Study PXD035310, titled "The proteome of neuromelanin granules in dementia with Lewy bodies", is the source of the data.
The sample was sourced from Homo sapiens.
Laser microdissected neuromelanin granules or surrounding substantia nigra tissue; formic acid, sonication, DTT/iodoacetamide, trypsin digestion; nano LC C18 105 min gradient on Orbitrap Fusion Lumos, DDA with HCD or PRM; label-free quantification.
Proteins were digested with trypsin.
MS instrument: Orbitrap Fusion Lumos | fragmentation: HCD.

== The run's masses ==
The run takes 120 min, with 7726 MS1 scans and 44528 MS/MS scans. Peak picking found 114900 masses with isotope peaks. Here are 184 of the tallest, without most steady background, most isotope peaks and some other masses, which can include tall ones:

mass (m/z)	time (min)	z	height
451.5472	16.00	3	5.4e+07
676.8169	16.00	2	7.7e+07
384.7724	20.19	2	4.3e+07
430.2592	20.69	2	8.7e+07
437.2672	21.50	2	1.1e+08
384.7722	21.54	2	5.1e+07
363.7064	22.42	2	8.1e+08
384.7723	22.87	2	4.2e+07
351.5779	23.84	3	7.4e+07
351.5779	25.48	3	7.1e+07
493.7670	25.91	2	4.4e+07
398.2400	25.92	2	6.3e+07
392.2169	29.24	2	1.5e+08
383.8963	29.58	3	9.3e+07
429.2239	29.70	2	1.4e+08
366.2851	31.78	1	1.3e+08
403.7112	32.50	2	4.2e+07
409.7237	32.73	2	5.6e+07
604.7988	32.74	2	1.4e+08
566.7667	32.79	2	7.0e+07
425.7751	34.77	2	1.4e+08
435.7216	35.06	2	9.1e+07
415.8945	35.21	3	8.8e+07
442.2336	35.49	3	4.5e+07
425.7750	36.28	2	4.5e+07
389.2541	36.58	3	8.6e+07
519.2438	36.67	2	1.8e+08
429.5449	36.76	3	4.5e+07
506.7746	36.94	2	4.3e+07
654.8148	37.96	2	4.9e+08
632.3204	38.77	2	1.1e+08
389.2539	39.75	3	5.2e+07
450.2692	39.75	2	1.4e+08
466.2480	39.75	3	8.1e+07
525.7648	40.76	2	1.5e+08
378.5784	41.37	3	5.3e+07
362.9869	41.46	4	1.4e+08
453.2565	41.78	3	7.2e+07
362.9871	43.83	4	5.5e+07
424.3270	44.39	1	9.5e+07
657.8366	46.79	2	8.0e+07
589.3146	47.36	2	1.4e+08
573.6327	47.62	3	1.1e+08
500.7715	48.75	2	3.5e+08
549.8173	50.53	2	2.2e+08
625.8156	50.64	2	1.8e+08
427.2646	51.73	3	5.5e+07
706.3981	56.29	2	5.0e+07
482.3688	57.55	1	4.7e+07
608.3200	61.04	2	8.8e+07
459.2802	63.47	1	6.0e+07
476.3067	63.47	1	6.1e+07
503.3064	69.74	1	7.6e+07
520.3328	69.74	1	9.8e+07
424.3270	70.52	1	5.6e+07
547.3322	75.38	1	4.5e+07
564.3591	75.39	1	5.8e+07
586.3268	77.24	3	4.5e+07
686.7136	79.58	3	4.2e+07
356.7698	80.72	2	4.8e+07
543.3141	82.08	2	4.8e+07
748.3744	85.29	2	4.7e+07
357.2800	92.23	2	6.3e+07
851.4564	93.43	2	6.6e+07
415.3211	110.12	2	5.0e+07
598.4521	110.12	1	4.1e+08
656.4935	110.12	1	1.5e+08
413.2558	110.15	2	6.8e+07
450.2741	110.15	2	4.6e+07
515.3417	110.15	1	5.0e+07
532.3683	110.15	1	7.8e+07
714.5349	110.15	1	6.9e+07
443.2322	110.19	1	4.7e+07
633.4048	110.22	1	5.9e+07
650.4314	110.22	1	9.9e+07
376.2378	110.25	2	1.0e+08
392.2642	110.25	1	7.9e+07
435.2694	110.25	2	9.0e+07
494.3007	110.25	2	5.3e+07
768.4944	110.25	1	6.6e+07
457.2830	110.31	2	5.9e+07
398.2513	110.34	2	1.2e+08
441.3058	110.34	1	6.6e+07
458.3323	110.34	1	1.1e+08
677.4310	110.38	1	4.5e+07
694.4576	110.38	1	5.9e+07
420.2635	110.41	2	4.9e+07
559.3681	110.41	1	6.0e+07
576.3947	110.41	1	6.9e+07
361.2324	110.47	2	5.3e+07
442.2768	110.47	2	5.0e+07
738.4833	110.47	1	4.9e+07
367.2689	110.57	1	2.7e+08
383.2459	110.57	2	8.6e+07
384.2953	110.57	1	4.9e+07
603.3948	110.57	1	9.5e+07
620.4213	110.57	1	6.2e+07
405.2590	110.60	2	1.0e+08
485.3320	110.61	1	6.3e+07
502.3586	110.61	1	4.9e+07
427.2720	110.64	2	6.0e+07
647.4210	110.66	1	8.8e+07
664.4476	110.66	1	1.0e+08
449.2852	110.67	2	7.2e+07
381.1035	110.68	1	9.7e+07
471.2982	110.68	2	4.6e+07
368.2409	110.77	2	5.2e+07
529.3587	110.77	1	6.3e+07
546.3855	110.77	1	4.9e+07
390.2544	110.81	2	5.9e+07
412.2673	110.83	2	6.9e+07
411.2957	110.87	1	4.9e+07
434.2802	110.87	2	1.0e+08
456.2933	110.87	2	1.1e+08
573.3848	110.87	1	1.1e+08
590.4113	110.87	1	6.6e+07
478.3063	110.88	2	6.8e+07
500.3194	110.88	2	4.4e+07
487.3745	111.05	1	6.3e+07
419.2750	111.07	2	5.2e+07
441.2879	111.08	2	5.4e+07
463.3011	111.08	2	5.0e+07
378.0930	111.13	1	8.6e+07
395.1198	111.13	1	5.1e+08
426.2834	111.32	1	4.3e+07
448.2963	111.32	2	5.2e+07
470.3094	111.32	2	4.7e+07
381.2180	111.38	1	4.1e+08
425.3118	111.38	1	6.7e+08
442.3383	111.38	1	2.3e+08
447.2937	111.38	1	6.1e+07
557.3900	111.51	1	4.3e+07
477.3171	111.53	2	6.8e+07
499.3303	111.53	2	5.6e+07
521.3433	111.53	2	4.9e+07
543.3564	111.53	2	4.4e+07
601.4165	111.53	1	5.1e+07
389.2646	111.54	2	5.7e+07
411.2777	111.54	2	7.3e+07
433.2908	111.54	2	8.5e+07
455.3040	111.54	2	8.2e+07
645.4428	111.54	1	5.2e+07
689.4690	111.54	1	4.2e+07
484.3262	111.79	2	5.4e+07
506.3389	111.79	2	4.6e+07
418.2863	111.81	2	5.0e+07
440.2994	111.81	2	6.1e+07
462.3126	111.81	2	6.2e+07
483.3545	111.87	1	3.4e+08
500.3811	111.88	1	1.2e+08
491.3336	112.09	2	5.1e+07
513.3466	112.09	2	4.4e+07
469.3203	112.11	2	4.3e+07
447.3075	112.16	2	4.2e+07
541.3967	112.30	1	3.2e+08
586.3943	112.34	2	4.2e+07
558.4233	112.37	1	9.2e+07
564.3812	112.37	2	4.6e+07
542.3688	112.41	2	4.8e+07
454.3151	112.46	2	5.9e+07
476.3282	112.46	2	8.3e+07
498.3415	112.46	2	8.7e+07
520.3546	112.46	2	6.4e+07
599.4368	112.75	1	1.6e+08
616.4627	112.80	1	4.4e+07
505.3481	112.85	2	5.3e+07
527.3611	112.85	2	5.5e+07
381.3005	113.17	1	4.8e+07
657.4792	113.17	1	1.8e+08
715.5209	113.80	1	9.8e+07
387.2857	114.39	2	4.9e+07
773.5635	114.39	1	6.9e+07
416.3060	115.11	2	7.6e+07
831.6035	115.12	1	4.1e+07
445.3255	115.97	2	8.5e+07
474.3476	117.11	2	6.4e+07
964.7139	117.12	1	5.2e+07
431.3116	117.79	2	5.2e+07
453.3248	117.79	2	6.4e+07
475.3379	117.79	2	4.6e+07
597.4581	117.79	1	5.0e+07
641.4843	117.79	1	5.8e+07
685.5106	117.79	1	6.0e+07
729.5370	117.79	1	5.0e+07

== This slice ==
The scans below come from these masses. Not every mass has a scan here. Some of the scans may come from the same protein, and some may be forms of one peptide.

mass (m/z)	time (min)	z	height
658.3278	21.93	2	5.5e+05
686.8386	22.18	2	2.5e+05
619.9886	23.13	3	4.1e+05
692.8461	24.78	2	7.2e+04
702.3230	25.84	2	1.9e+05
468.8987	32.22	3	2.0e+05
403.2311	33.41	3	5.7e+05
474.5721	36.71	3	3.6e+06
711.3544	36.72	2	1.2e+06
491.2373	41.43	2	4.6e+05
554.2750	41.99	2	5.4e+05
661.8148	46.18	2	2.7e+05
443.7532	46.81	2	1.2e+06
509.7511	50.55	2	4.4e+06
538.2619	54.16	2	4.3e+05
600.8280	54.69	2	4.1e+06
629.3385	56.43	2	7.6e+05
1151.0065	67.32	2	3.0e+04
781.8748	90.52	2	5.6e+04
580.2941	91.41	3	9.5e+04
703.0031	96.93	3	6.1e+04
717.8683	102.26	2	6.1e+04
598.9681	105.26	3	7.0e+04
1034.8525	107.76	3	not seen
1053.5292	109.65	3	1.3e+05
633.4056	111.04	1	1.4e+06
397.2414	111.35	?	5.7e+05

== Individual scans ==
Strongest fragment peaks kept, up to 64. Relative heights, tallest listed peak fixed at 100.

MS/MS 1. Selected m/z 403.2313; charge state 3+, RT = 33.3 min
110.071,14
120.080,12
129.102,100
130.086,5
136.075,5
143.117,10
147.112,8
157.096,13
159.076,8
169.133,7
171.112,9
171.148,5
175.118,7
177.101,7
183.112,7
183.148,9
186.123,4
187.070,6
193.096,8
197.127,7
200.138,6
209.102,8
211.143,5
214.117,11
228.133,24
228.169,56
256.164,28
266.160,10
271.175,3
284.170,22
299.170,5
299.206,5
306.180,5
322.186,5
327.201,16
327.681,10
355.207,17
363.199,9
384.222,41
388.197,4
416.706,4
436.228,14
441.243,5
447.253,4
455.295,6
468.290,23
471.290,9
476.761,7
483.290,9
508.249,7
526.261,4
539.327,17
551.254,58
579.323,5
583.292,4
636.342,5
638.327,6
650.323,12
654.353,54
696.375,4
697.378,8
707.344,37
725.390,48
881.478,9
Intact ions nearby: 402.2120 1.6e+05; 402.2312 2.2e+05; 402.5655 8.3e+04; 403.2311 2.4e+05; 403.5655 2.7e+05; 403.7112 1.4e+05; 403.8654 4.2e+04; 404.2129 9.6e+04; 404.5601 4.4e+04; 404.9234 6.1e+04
Interpreted peaks: [(147.112, "y1"), (284.170, "y2"), (355.207, "y3"), (468.290, "y4"), (299.170, "b3"), (129.102, "y1-H2O"), (130.086, "y1-NH3"), (266.160, "y2-H2O"), (271.175, "a3"), (110.071, "imm H")]
Call: [Carbamidomethyl]-ALGSLPSGLAHK
How sure: 35%

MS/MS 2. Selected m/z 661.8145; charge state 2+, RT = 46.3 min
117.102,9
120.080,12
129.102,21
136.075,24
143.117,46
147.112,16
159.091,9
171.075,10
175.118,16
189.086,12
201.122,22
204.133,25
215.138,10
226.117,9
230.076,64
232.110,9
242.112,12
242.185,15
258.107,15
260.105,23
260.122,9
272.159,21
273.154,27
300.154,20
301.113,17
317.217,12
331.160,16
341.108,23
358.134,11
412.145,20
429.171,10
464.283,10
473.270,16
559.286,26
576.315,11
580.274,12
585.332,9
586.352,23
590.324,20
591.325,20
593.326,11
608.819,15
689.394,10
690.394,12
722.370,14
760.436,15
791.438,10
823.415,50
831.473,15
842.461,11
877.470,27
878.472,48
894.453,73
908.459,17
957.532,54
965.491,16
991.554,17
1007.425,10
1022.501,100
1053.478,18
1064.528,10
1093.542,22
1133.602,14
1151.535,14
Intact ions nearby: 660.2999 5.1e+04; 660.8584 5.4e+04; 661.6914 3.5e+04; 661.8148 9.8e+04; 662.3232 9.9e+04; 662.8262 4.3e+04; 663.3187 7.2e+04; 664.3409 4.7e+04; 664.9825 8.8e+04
Interpreted peaks: no assignments
Call: unknown

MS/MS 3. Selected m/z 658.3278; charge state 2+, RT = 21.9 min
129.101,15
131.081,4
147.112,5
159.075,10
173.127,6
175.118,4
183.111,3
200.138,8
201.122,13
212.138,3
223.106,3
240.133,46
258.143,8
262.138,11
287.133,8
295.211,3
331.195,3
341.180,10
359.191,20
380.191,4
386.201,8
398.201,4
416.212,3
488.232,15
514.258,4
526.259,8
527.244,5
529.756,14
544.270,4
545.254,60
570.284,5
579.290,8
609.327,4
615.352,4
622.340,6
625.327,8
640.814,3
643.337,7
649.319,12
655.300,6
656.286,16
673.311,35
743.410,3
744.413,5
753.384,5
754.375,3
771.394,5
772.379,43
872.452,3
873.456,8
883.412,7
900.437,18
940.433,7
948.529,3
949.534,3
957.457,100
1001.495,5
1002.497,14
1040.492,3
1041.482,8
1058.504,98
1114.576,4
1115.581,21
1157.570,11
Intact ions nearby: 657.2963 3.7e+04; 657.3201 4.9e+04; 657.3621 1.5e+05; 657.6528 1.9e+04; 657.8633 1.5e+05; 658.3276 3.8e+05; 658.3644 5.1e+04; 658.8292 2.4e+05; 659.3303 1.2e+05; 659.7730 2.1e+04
Interpreted peaks: [(147.112, "y1"), (262.138, "y2"), (488.232, "y4"), (545.254, "y5"), (673.311, "y6"), (772.379, "y7"), (900.437, "y8"), (957.457, "y9"), (1058.504, "y10"), (529.756, "y10++"), (1157.570, "y11"), (579.290, "y11++"), (159.075, "b2"), (258.143, "b3"), (359.191, "b4"), (416.212, "b5"), (544.270, "b6"), (643.337, "b7"), (771.394, "b8"), (129.101, "y1-H2O"), (655.300, "y6-H2O"), (656.286, "y6-NH3"), (883.412, "y8-NH3"), (940.433, "y9-NH3"), (1040.492, "y10-H2O"), (1041.482, "y10-NH3"), (570.284, "y11-H2O++"), (240.133, "b3-H2O"), (341.180, "b4-H2O"), (398.201, "b5-H2O"), (526.259, "b6-H2O"), (527.244, "b6-NH3"), (625.327, "b7-H2O"), (753.384, "b8-H2O"), (754.375, "b8-NH3"), (131.081, "a2"), (331.195, "a4"), (649.319, "parent-H2O++"), (173.127, "internal TV-CO"), (183.111, "internal TV-H2O"), (201.122, "internal TV"), (287.133, "internal TGQ"), (386.201, "internal VTGQ")]
Call: GTVTGQVQGPEDK
How sure: 99%

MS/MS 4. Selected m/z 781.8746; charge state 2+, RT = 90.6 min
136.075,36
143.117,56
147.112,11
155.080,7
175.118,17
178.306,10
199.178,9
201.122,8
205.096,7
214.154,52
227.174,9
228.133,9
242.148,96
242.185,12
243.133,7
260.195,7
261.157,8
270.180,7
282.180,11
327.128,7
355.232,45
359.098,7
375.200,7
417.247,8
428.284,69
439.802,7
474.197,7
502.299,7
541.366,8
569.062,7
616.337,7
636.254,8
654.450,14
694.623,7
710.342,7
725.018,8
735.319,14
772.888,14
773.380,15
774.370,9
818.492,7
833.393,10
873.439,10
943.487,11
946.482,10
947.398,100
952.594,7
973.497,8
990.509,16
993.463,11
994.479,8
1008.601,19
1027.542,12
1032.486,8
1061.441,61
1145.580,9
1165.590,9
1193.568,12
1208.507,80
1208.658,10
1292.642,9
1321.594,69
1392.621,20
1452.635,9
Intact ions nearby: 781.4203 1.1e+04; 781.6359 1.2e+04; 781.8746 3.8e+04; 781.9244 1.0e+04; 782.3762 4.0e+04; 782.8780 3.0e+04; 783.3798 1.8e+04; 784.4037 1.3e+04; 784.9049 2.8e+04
Interpreted peaks: [(175.118, "y1"), (636.254, "y4"), (735.319, "y5"), (947.398, "y7"), (474.197, "y7++"), (1061.441, "y8"), (1208.507, "y9"), (1321.594, "y10"), (1392.621, "y11"), (242.148, "b2"), (355.232, "b3"), (502.299, "b4"), (616.337, "b5"), (143.117, "a1"), (214.154, "a2"), (261.157, "internal LF"), (327.128, "internal NPD"), (375.200, "internal LFN")]
Call: [Carbamidomethyl]-LALFNPDVC[Carbamidomethyl]WDR
How sure: 85%

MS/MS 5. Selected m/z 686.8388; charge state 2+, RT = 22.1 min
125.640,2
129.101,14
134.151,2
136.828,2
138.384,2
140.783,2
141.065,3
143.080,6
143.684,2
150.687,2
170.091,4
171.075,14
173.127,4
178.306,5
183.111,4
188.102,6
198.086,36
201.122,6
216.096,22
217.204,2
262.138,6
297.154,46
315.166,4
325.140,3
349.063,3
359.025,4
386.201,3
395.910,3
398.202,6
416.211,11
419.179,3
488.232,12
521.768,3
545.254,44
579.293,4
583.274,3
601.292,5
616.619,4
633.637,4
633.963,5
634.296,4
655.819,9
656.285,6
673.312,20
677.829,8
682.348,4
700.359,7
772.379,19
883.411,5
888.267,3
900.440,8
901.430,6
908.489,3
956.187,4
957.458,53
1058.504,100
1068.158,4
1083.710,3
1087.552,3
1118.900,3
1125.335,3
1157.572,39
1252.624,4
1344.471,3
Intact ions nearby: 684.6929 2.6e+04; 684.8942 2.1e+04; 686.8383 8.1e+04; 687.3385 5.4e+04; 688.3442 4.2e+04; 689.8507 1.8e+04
Against scan 3, this peptide measures about 57.02 Da heavier. Shared peaks include scan 3's y5, y6, y7, y8, y9, y10, y11 and y11++. Moved by the same mass: scan 3's b2 to 216.096, b3 to 315.166, b4 to 416.211, b6 to 601.292, b7 to 700.359.
Interpreted peaks: [(262.138, "y2"), (488.232, "y4"), (545.254, "y5"), (673.312, "y6"), (772.379, "y7"), (900.440, "y8"), (957.458, "y9"), (1058.504, "y10"), (1157.572, "y11"), (579.293, "y11++"), (216.096, "b2"), (315.166, "b3"), (416.211, "b4"), (601.292, "b6"), (700.359, "b7"), (129.101, "y1-H2O"), (656.285, "y6-NH3"), (883.411, "y8-NH3"), (198.086, "b2-H2O"), (297.154, "b3-H2O"), (398.202, "b4-H2O"), (583.274, "b6-H2O"), (682.348, "b7-H2O"), (188.102, "a2"), (677.829, "parent-H2O++"), (173.127, "internal TV-CO"), (183.111, "internal TV-H2O"), (201.122, "internal TV"), (386.201, "internal VTGQ")]
Call: [Carbamidomethyl]-GTVTGQVQGPEDK
How sure: 60%

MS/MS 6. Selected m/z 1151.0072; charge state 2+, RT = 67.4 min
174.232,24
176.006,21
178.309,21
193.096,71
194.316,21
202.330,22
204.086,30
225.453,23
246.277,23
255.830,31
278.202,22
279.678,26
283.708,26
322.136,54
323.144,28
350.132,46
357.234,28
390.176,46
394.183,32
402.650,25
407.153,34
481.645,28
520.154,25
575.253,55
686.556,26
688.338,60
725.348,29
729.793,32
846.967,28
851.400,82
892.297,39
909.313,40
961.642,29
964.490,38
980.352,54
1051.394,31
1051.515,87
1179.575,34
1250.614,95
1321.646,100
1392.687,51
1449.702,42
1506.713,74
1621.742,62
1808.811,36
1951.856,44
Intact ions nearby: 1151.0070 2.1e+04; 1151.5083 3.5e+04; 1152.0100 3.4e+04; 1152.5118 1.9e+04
Interpreted peaks: [(390.176, "y3"), (575.253, "y5"), (688.338, "y6"), (851.400, "y7"), (964.490, "y8"), (1051.515, "y9"), (1179.575, "y10"), (1250.614, "y11"), (1321.646, "y12"), (1392.687, "y13"), (1449.702, "y14"), (725.348, "y14++"), (1506.713, "y15"), (1621.742, "y16"), (1951.856, "y20"), (350.132, "b2"), (407.153, "b3"), (909.313, "b9"), (980.352, "b10"), (1051.394, "b11"), (193.096, "a1"), (322.136, "a2"), (323.144, "internal ANH"), (394.183, "internal ANHA")]
Call: [Carbamidomethyl]-YEGSGEDGGAAAQSLYIANHAY
How sure: 45%
Competing matches: YE[Carbamidomethyl]GSGEDGGAAAQSLYIANHAY, probability 30%

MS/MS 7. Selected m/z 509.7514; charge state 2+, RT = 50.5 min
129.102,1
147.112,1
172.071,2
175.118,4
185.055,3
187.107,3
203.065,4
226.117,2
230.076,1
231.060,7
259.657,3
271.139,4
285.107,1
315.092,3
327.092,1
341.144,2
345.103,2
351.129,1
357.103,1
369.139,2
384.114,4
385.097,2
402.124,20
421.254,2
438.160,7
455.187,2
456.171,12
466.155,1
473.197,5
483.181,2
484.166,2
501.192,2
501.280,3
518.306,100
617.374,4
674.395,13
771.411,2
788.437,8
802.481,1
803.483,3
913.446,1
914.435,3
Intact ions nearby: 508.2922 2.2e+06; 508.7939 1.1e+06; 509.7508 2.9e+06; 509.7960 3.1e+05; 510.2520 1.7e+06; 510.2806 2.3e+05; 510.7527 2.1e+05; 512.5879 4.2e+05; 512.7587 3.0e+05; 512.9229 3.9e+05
Interpreted peaks: [(175.118, "y1"), (421.254, "y3"), (518.306, "y4"), (259.657, "y4++"), (617.374, "y5"), (674.395, "y6"), (788.437, "y7"), (231.060, "b2"), (345.103, "b3"), (402.124, "b4"), (501.192, "b5"), (501.280, "y4-NH3"), (771.411, "y7-NH3"), (327.092, "b3-H2O"), (384.114, "b4-H2O"), (385.097, "b4-NH3"), (483.181, "b5-H2O"), (484.166, "b5-NH3"), (203.065, "a2"), (473.197, "a5"), (172.071, "internal NG"), (230.076, "internal DN"), (271.139, "internal NGV")]
Call: DDNGVPFVR
How sure: 99%

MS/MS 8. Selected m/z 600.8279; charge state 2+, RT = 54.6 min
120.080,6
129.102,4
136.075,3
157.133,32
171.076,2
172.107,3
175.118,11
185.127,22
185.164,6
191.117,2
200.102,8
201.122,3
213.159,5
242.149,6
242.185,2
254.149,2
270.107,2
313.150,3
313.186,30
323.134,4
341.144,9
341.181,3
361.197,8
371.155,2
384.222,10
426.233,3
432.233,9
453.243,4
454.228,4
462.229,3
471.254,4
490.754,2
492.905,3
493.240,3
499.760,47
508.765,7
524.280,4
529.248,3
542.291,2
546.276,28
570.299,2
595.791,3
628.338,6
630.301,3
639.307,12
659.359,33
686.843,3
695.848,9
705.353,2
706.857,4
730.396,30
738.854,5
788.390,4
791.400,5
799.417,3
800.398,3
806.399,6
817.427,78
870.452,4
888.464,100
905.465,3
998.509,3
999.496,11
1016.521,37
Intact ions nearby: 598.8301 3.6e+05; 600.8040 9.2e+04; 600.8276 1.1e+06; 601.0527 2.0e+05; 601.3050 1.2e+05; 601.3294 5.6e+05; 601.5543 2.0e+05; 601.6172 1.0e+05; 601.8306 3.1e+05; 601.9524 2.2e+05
Interpreted peaks: [(175.118, "y1"), (361.197, "y2"), (432.233, "y3"), (546.276, "y4"), (659.359, "y5"), (730.396, "y6"), (817.427, "y7"), (888.464, "y8"), (1016.521, "y9"), (508.765, "y9++"), (185.127, "b2"), (313.186, "b3"), (384.222, "b4"), (471.254, "b5"), (542.291, "b6"), (529.248, "y4-NH3"), (799.417, "y7-H2O"), (800.398, "y7-NH3"), (870.452, "y8-H2O"), (998.509, "y9-H2O"), (999.496, "y9-NH3"), (499.760, "y9-H2O++"), (453.243, "b5-H2O"), (454.228, "b5-NH3"), (524.280, "b6-H2O"), (157.133, "a2"), (172.107, "internal QA-CO"), (200.102, "internal QA"), (242.149, "internal LQ")]
Call: ALQASALNAWR
How sure: 99%

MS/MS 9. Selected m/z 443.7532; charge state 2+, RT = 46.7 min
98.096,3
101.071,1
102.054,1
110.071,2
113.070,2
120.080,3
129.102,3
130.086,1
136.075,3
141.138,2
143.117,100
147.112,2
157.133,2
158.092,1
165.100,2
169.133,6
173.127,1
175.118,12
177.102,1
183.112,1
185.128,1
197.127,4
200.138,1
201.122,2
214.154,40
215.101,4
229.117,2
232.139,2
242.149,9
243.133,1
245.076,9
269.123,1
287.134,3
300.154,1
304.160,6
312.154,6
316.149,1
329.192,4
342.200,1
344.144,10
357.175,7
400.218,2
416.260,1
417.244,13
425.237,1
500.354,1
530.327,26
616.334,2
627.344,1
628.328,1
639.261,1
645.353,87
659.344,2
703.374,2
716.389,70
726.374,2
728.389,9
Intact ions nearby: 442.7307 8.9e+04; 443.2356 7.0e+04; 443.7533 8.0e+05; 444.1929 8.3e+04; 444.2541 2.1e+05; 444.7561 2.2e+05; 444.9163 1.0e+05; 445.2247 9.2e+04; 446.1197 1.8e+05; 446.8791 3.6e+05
Interpreted peaks: [(175.118, "y1"), (304.160, "y2"), (417.244, "y3"), (530.327, "y4"), (645.353, "y5"), (242.149, "b2"), (357.175, "b3"), (158.092, "y1-NH3"), (287.134, "y2-NH3"), (400.218, "y3-NH3"), (627.344, "y5-H2O"), (628.328, "y5-NH3"), (214.154, "a2"), (201.122, "internal DL-CO"), (229.117, "internal DL"), (243.133, "internal IE"), (342.200, "internal DLI"), (101.071, "imm Q"), (102.054, "imm E")]
Call: IQDLIER
How sure: 95%

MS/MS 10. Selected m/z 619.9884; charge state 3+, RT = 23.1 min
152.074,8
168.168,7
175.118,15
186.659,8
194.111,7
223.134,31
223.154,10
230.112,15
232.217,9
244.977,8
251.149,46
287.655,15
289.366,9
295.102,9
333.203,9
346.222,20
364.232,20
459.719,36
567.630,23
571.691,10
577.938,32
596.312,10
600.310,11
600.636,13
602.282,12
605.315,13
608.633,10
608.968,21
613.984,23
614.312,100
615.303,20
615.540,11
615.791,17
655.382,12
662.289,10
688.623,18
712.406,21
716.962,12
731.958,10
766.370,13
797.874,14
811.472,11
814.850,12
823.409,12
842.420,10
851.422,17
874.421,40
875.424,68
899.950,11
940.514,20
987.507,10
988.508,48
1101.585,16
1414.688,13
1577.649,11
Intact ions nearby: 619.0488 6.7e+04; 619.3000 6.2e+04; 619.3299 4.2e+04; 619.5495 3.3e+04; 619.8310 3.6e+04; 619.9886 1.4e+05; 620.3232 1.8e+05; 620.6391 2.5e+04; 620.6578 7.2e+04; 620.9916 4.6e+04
Interpreted peaks: [(175.118, "y1"), (223.134, "y3++"), (287.655, "y4++"), (459.719, "y7++"), (602.282, "y10++"), (766.370, "y13++"), (655.382, "b5"), (712.406, "b6"), (811.472, "b7"), (940.514, "b8"), (842.420, "b14++"), (613.984, "parent-H2O+++"), (614.312, "parent-NH3+++")]
Call: [Carbamidomethyl]-RLSQIGVENTEENRR
How sure: 25%

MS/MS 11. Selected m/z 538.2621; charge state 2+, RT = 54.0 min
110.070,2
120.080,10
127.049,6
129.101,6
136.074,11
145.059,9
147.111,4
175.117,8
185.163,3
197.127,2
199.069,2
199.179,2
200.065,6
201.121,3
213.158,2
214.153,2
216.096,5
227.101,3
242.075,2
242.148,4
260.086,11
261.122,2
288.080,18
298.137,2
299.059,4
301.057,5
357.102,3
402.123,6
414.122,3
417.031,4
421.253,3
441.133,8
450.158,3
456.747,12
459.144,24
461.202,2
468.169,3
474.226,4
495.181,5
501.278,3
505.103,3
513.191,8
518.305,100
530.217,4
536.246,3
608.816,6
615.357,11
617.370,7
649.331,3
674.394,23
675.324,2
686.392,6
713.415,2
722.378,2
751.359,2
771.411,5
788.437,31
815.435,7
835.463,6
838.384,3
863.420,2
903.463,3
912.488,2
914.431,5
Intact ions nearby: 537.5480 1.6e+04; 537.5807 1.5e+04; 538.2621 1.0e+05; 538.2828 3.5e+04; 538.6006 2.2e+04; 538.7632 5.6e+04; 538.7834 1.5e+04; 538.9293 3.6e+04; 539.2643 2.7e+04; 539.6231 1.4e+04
Against scan 7, this peptide measures about 57.02 Da heavier. Recurring here: scan 7's y1, y3, y4, y5, y6 and y7. Moved by the same mass: that scan's b2 to 288.080, b3 to 402.123, b4 to 459.144.
Interpreted peaks: [(175.117, "y1"), (421.253, "y3"), (518.305, "y4"), (617.370, "y5"), (674.394, "y6"), (788.437, "y7"), (903.463, "y8"), (288.080, "b2"), (402.123, "b3"), (459.144, "b4"), (501.278, "y4-NH3"), (771.411, "y7-NH3"), (441.133, "b4-H2O"), (145.059, "a1"), (260.086, "a2"), (197.127, "internal VP"), (120.080, "imm F")]
Call: [Carbamidomethyl]-DDNGVPFVR
How sure: 85%

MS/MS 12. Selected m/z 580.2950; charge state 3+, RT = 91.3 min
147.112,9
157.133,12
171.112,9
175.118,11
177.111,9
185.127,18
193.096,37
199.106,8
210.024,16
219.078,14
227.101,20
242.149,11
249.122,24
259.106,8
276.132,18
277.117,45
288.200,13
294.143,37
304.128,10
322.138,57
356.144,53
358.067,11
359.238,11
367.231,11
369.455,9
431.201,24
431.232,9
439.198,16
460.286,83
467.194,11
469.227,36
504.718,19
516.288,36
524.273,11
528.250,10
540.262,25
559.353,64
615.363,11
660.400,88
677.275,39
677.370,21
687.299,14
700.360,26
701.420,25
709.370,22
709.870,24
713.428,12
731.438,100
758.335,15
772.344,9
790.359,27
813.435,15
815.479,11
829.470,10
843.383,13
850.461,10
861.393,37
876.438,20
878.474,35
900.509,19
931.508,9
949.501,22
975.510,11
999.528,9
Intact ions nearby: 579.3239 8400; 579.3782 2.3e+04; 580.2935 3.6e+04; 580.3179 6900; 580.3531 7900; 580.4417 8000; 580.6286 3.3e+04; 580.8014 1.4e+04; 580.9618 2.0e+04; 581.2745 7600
Interpreted peaks: [(175.118, "y1"), (288.200, "y2"), (359.238, "y3"), (460.286, "y4"), (559.353, "y5"), (660.400, "y6"), (731.438, "y7"), (878.474, "y8"), (949.501, "y9"), (709.370, "y13++"), (322.138, "b2"), (677.275, "b5"), (790.359, "b6"), (861.393, "b7"), (713.428, "y7-H2O"), (677.370, "y13-CH4SO++"), (700.360, "y13-H2O++"), (304.128, "b2-H2O"), (772.344, "b6-H2O"), (843.383, "b7-H2O"), (193.096, "a1"), (294.143, "a2"), (157.133, "internal IA-CO"), (171.112, "internal TP-CO"), (185.127, "internal IA"), (199.106, "internal TP"), (219.078, "internal AM[Oxidation]"), (227.101, "internal PE"), (356.144, "internal PEE"), (469.227, "internal PEEI"), (540.262, "internal PEEIA"), (687.299, "internal PEEIAM[Oxidation]"), (709.870, "y13++ M+1")]
Call: [Carbamidomethyl]-YTPEEIAM[Oxidation]ATVTALR
How sure: 40%

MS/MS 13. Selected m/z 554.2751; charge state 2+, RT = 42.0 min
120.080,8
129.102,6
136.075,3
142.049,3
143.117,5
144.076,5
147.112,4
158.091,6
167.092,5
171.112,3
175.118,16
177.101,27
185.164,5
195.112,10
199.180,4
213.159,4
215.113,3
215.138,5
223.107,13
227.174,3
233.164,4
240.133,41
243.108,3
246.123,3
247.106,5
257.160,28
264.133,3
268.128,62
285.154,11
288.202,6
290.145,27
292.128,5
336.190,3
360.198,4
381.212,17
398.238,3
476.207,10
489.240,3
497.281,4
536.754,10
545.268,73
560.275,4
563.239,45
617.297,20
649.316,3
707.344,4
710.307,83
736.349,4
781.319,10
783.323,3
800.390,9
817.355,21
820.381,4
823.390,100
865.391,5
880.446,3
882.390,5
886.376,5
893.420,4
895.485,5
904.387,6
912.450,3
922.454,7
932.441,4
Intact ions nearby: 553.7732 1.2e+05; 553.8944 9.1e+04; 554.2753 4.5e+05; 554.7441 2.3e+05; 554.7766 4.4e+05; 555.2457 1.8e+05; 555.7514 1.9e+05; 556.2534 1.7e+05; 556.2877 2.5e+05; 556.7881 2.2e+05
Interpreted peaks: [(175.118, "y1"), (290.145, "y2"), (476.207, "y4"), (563.239, "y5"), (710.307, "y6"), (823.390, "y7"), (922.454, "y8"), (285.154, "b2"), (398.238, "b3"), (268.128, "b2-NH3"), (381.212, "b3-NH3"), (800.390, "b7-H2O"), (158.091, "a1"), (257.160, "a2"), (545.268, "parent-H2O++"), (185.164, "internal VL-CO"), (213.159, "internal VL"), (120.080, "imm F")]
Call: [Carbamidomethyl]-QVLFSADDR
How sure: 70%

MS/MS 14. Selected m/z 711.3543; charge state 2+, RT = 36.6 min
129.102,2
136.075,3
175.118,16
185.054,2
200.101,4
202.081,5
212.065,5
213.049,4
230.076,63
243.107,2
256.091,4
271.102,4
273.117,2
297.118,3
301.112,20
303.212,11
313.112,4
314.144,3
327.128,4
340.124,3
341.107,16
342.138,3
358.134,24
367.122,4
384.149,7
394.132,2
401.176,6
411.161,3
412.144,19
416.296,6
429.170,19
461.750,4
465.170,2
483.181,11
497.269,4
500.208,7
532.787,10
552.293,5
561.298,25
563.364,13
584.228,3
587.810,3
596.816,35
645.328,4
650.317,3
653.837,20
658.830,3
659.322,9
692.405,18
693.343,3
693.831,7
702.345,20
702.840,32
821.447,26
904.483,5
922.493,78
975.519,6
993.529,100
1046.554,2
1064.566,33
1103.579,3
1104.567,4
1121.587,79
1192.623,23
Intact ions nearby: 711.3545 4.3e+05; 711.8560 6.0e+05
Interpreted peaks: [(175.118, "y1"), (303.212, "y2"), (416.296, "y3"), (563.364, "y4"), (692.405, "y5"), (821.447, "y6"), (922.493, "y7"), (461.750, "y7++"), (993.529, "y8"), (497.269, "y8++"), (1064.566, "y9"), (532.787, "y9++"), (1121.587, "y10"), (561.298, "y10++"), (1192.623, "y11"), (596.816, "y11++"), (653.837, "y12++"), (230.076, "b2"), (301.112, "b3"), (358.134, "b4"), (429.170, "b5"), (500.208, "b6"), (904.483, "y7-H2O"), (975.519, "y8-H2O"), (1046.554, "y9-H2O"), (1103.579, "y10-H2O"), (1104.567, "y10-NH3"), (552.293, "y10-H2O++"), (587.810, "y11-H2O++"), (645.328, "y12-NH3++"), (212.065, "b2-H2O"), (213.049, "b2-NH3"), (340.124, "b4-H2O"), (341.107, "b4-NH3"), (411.161, "b5-H2O"), (412.144, "b5-NH3"), (483.181, "b6-NH3"), (584.228, "b7-NH3"), (202.081, "a2"), (273.117, "a3"), (401.176, "a5"), (702.345, "parent-H2O++"), (702.840, "parent-NH3++"), (200.101, "internal AGA"), (243.107, "internal NAG"), (314.144, "internal NAGA")]
Call: DNAGAATEEFIKR
How sure: 99%

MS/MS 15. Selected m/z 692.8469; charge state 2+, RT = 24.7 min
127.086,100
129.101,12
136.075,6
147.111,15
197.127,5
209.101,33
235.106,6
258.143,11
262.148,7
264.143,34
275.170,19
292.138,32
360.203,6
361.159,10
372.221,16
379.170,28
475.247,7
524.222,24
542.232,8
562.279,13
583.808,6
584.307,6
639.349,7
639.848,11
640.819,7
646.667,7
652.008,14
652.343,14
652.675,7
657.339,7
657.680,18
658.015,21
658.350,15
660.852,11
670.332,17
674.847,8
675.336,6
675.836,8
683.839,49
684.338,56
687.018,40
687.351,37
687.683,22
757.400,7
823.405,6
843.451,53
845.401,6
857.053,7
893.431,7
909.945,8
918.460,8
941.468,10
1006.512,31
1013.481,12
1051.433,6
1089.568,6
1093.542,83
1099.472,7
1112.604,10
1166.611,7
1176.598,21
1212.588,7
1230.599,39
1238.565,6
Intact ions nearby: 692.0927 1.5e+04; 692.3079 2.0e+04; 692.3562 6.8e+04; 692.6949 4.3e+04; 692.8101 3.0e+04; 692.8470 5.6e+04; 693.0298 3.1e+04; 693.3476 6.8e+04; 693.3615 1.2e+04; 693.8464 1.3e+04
Interpreted peaks: [(147.111, "y1"), (275.170, "y2"), (475.247, "y4"), (562.279, "y5"), (843.451, "y8"), (1006.512, "y9"), (1093.542, "y10"), (1230.599, "y11"), (292.138, "b2"), (379.170, "b3"), (542.232, "b4"), (823.405, "b7"), (1238.565, "b11"), (129.101, "y1-H2O"), (258.143, "y2-NH3"), (1212.588, "y11-H2O"), (361.159, "b3-H2O"), (524.222, "b4-H2O"), (127.086, "a1"), (264.143, "a2"), (683.839, "parent-H2O++"), (136.075, "imm Y"), (684.338, "parent-H2O++ M+1")]
Call: [Carbamidomethyl]-PHSYPALSAEQK
How sure: 80%

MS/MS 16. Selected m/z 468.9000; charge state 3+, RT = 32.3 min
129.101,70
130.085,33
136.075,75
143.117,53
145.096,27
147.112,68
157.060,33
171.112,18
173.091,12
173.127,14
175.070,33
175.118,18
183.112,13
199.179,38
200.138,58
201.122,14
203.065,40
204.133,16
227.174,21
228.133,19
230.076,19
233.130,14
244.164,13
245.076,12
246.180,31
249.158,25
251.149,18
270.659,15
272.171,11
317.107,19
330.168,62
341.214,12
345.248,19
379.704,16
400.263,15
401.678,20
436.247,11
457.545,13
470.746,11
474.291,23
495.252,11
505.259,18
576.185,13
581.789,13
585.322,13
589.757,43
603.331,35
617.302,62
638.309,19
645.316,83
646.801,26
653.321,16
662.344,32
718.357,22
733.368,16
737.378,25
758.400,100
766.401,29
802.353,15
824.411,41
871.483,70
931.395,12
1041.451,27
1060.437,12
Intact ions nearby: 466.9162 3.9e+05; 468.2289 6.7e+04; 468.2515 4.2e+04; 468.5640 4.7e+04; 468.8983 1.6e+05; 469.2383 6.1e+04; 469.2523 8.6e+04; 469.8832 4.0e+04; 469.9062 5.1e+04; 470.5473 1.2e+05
Interpreted peaks: [(147.112, "y1"), (246.180, "y2"), (345.248, "y3"), (173.127, "y3++"), (474.291, "y4"), (603.331, "y5"), (718.357, "y6"), (1041.451, "y8"), (589.757, "y9++"), (227.174, "b2"), (802.353, "b6"), (401.678, "b6++"), (931.395, "b7"), (1060.437, "b8"), (129.101, "y1-H2O"), (130.085, "y1-NH3"), (585.322, "y5-H2O"), (199.179, "a2"), (576.185, "internal HC[Carbamidomethyl]YD"), (136.075, "imm Y")]
Call: LIHC[Carbamidomethyl]YDEEVVK
How sure: 99%

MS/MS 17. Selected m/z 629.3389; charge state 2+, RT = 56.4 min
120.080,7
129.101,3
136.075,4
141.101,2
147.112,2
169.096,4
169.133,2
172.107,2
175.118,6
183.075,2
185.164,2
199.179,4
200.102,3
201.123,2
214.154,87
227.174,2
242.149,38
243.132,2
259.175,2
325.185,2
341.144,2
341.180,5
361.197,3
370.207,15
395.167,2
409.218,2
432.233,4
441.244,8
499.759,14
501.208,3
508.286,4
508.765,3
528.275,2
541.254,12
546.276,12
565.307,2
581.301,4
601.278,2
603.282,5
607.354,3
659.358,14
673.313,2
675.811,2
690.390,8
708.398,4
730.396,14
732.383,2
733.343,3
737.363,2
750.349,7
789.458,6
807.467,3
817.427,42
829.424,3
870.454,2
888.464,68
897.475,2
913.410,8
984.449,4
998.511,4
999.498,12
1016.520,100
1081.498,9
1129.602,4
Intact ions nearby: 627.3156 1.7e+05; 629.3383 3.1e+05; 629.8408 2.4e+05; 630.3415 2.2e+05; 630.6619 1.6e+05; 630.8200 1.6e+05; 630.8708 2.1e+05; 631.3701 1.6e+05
Relative to scan 8, the neutral mass is about 57.02 Da heavier. Shared peaks include scan 8's y3, y4, y5, y6, y7, y8, y9 and y9++. Moved by the same mass: scan 8's b2 to 242.149, b3 to 370.207, b4 to 441.244, b5 to 528.275.
Interpreted peaks: [(175.118, "y1"), (361.197, "y2"), (432.233, "y3"), (546.276, "y4"), (659.358, "y5"), (730.396, "y6"), (817.427, "y7"), (409.218, "y7++"), (888.464, "y8"), (1016.520, "y9"), (508.765, "y9++"), (1129.602, "y10"), (565.307, "y10++"), (242.149, "b2"), (370.207, "b3"), (441.244, "b4"), (528.275, "b5"), (897.475, "b9"), (870.454, "y8-H2O"), (998.511, "y9-H2O"), (999.498, "y9-NH3"), (499.759, "y9-H2O++"), (581.301, "b6-H2O"), (214.154, "a2"), (172.107, "internal QA-CO"), (200.102, "internal QA")]
Call: [Carbamidomethyl]-ALQASALNAWR
How sure: 75%

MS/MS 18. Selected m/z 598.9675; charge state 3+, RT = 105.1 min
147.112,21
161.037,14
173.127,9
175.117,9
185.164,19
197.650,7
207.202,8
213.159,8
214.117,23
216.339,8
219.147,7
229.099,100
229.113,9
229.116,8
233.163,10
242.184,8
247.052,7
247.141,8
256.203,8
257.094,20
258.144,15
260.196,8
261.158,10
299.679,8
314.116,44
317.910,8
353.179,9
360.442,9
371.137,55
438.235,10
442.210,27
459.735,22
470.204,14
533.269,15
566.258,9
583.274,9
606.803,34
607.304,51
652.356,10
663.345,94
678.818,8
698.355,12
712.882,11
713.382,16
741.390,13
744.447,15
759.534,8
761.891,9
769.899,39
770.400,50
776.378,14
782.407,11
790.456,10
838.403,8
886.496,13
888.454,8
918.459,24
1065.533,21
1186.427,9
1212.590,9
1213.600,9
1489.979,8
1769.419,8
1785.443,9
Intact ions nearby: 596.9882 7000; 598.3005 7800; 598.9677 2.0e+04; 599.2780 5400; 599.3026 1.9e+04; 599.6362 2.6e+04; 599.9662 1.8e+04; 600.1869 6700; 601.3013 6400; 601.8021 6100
Interpreted peaks: [(147.112, "y1"), (438.235, "y3"), (918.459, "y7"), (459.735, "y7++"), (1065.533, "y8"), (533.269, "y8++"), (1212.590, "y9"), (606.803, "y9++"), (663.345, "y10++"), (712.882, "y11++"), (741.390, "y12++"), (769.899, "y13++"), (257.094, "b2"), (314.116, "b3"), (371.137, "b4"), (470.204, "b5"), (258.144, "y2-NH3"), (229.099, "a2"), (442.210, "a5"), (185.164, "internal VI-CO"), (213.159, "internal VI"), (214.117, "internal GGV"), (233.163, "internal IF-CO"), (261.158, "internal IF"), (607.304, "y9++ M+1"), (713.382, "y11++ M+1"), (770.400, "y13++ M+1"), (1213.600, "y9 M+1")]
Call: C[Pyro-carbamidomethyl]IGGVIFFHETLYQK
How sure: 75%

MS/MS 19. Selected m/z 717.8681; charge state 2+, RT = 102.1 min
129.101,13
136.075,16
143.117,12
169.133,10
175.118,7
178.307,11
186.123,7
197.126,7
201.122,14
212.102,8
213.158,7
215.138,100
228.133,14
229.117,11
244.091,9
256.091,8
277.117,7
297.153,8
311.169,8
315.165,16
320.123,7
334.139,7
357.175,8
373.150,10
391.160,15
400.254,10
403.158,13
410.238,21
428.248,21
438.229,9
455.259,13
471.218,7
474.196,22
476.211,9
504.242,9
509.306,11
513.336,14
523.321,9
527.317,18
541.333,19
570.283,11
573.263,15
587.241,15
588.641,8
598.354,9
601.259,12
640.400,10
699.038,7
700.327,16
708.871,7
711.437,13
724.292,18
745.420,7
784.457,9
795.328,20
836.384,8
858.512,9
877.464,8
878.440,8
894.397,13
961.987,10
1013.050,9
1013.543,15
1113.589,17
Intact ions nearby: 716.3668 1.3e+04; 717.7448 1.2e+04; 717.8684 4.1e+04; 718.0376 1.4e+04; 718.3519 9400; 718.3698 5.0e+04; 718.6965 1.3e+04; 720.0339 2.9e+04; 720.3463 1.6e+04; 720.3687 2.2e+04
Interpreted peaks: no assignments
Call: not identified

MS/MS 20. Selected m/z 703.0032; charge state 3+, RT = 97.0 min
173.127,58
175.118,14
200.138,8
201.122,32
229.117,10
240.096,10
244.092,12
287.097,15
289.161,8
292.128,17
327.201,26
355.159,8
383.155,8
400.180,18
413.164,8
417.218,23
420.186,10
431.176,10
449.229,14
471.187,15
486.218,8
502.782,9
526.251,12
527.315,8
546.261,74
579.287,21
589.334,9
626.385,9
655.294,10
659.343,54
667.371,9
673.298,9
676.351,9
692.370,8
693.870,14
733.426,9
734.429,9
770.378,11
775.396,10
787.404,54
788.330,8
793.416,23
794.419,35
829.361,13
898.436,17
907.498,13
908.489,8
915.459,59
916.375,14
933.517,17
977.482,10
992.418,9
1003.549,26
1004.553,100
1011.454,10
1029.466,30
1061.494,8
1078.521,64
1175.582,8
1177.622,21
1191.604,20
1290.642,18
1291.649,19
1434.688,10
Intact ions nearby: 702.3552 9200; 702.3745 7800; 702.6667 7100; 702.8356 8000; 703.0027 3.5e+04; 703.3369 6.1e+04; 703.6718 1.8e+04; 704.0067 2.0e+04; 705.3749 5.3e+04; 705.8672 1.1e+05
Interpreted peaks: [(175.118, "y1"), (289.161, "y2"), (417.218, "y3"), (546.261, "y4"), (659.343, "y5"), (787.404, "y6"), (915.459, "y7"), (1078.521, "y8"), (1191.604, "y9"), (1434.688, "y11"), (201.122, "b2"), (431.176, "b4"), (673.298, "b6"), (788.330, "b7"), (1029.466, "b9"), (770.378, "y6-NH3"), (898.436, "y7-NH3"), (449.229, "y7-H2O++"), (1061.494, "y8-NH3"), (413.164, "b4-H2O"), (526.251, "b5-H2O"), (655.294, "b6-H2O"), (1011.454, "b9-H2O"), (173.127, "a2"), (229.117, "internal ID"), (244.092, "internal DQ"), (292.128, "internal YQ"), (420.186, "internal YQQ"), (486.218, "internal LEDQ")]
Call: SIDDLEDQLYQQLEQNR
How sure: 99%

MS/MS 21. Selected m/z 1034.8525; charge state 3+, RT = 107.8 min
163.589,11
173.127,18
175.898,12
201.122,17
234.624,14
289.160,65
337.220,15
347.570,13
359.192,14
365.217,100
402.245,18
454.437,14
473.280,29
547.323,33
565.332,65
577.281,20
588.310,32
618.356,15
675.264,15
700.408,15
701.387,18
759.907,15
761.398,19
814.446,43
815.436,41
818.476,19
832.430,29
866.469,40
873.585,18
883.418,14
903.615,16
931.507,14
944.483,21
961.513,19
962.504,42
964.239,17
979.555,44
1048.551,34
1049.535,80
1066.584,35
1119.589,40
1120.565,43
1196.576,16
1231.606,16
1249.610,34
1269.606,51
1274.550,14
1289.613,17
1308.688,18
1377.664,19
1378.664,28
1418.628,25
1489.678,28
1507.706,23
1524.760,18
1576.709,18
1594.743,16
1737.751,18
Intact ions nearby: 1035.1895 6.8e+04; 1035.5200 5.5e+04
Interpreted peaks: [(289.160, "y2"), (402.245, "y3"), (473.280, "y4"), (588.310, "y5"), (701.387, "y6"), (815.436, "y7"), (962.504, "y8"), (1049.535, "y9"), (1120.565, "y10"), (1249.610, "y11"), (1378.664, "y12"), (1507.706, "y13"), (1594.743, "y14"), (1269.606, "y24++"), (201.122, "b2"), (565.332, "b6"), (818.476, "b9"), (1066.584, "b11"), (1231.606, "y11-H2O"), (1489.678, "y13-H2O"), (1576.709, "y14-H2O"), (547.323, "b6-H2O"), (173.127, "a2"), (365.217, "internal VPPA")]
Call: TVPPAVPGVTFLSGGQSEEEASFNLN[Deamidated]AINR
How sure: 90%
Competing matches: TVPPAVPGVTFLSGGQSEEEASFN[Deamidated]LNAINR, probability 10%

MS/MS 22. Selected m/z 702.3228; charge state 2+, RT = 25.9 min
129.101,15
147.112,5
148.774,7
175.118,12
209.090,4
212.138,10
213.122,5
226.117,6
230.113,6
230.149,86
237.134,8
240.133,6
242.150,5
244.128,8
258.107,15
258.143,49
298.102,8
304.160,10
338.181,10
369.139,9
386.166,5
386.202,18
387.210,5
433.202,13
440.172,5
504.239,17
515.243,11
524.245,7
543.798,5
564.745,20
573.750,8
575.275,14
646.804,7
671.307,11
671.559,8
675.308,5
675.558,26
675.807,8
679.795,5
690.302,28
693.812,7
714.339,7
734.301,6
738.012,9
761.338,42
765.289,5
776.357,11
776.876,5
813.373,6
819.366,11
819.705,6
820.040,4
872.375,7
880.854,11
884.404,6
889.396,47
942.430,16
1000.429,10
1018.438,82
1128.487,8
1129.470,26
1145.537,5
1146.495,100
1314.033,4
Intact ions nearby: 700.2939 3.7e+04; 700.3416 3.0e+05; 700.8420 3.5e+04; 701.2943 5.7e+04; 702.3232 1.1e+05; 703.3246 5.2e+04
Interpreted peaks: [(175.118, "y1"), (304.160, "y2"), (433.202, "y3"), (504.239, "y4"), (575.275, "y5"), (690.302, "y6"), (761.338, "y7"), (889.396, "y8"), (1018.438, "y9"), (1146.495, "y10"), (573.750, "y10++"), (258.143, "b2"), (386.202, "b3"), (515.243, "b4"), (714.339, "b6"), (872.375, "y8-NH3"), (1000.429, "y9-H2O"), (1128.487, "y10-H2O"), (1129.470, "y10-NH3"), (564.745, "y10-H2O++"), (240.133, "b2-H2O"), (230.149, "a2"), (693.812, "parent-NH3++"), (230.113, "internal QE-CO"), (242.150, "internal LQ"), (258.107, "internal QE"), (386.166, "internal QEQ")]
Call: [Carbamidomethyl]-SLQEQADAAEER
How sure: 60%

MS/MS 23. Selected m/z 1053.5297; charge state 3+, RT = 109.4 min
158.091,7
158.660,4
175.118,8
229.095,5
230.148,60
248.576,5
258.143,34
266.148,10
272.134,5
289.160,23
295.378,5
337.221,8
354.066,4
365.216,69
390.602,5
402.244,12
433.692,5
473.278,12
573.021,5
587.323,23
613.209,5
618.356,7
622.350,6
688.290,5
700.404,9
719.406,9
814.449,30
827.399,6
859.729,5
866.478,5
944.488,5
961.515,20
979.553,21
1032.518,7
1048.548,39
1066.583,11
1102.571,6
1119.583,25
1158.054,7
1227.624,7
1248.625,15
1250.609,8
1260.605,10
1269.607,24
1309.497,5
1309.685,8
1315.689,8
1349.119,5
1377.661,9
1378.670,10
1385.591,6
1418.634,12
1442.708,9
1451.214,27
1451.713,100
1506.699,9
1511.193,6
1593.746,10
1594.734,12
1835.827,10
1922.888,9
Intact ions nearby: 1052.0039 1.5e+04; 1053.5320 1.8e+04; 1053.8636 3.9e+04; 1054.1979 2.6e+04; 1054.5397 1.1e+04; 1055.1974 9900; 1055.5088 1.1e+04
Against scan 21, the neutral mass is about 56.03 Da heavier. Shared peaks include scan 21's y2, y3 and y4.
Interpreted peaks: [(175.118, "y1"), (289.160, "y2"), (402.244, "y3"), (473.278, "y4"), (587.323, "y5"), (700.404, "y6"), (814.449, "y7"), (961.515, "y8"), (1048.548, "y9"), (1119.583, "y10"), (1248.625, "y11"), (1377.661, "y12"), (1506.699, "y13"), (1593.746, "y14"), (1835.827, "y17"), (1922.888, "y18"), (1451.214, "y28++"), (258.143, "b2"), (622.350, "b6"), (719.406, "b7"), (158.091, "y1-NH3"), (272.134, "y2-NH3"), (944.488, "y8-NH3"), (1260.605, "y24-NH3++"), (1442.708, "y28-NH3++"), (230.148, "a2"), (266.148, "internal PPA"), (365.216, "internal VPPA"), (1378.670, "y12 M+1")]
Call: [Carbamidomethyl]-TVPPAVPGVTFLSGGQSEEEASFNLNAINR
How sure: 50%

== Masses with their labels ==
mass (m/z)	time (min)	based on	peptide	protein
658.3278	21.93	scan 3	GTVTGQVQGPEDK	ACYP2
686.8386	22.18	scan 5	[Carbamidomethyl]-GTVTGQVQGPEDK (uncertain)	ACYP2, if the peptide is right
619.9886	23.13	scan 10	[Carbamidomethyl]-RLSQIGVENTEENRR (only a guess)	ALDOC, if the peptide is right
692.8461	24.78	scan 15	[Carbamidomethyl]-PHSYPALSAEQK (uncertain)	ALDOC, if the peptide is right
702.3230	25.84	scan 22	[Carbamidomethyl]-SLQEQADAAEER (uncertain)	TPM1, if the peptide is right
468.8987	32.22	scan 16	LIHC[Carbamidomethyl]YDEEVVK	MAPK8IP3
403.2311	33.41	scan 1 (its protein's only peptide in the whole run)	[Carbamidomethyl]-ALGSLPSGLAHK (only a guess)	ZNF648, if the peptide is right (rests on one peptide)
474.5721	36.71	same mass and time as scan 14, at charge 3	DNAGAATEEFIKR	ALDOC
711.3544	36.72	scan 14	DNAGAATEEFIKR	ALDOC
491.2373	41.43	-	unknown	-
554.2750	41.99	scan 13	[Carbamidomethyl]-QVLFSADDR (uncertain)	ALDOC, if the peptide is right
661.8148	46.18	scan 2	unknown	-
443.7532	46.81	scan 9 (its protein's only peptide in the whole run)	IQDLIER	TNIP3 (or a close relative) (rests on one peptide)
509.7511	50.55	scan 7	DDNGVPFVR	ALDOC
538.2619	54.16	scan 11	[Carbamidomethyl]-DDNGVPFVR	ALDOC
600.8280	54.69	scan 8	ALQASALNAWR	ALDOC
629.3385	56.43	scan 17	[Carbamidomethyl]-ALQASALNAWR (uncertain)	ALDOC, if the peptide is right
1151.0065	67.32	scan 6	[Carbamidomethyl]-YEGSGEDGGAAAQSLYIANHAY (only a guess)	ALDOC, if the peptide is right
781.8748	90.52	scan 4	[Carbamidomethyl]-LALFNPDVC[Carbamidomethyl]WDR	NDUFA4
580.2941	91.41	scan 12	[Carbamidomethyl]-YTPEEIAM[Oxidation]ATVTALR (only a guess)	ALDOC, if the peptide is right
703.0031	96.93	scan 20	SIDDLEDQLYQQLEQNR	TPM1
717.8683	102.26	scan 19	unknown	-
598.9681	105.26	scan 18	C[Pyro-carbamidomethyl]IGGVIFFHETLYQK (uncertain)	ALDOC, if the peptide is right
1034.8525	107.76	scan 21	TVPPAVPGVTFLSGGQSEEEASFNLN[Deamidated]AINR (site uncertain)	ALDOC
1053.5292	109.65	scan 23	[Carbamidomethyl]-TVPPAVPGVTFLSGGQSEEEASFNLNAINR (uncertain)	ALDOC, if the peptide is right
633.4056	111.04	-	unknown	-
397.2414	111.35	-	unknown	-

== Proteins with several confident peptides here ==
- Scans 7, 8, 11, 14 and 21: 4 peptides of Fructose-bisphosphate aldolase C (ALDOC, P09972). These scans cover residues 88-96, 260-289, 305-315 and 319-331 of its 364 residues. Scans 6, 10, 12, 13, 15, 17, 18 and 23 may belong here too.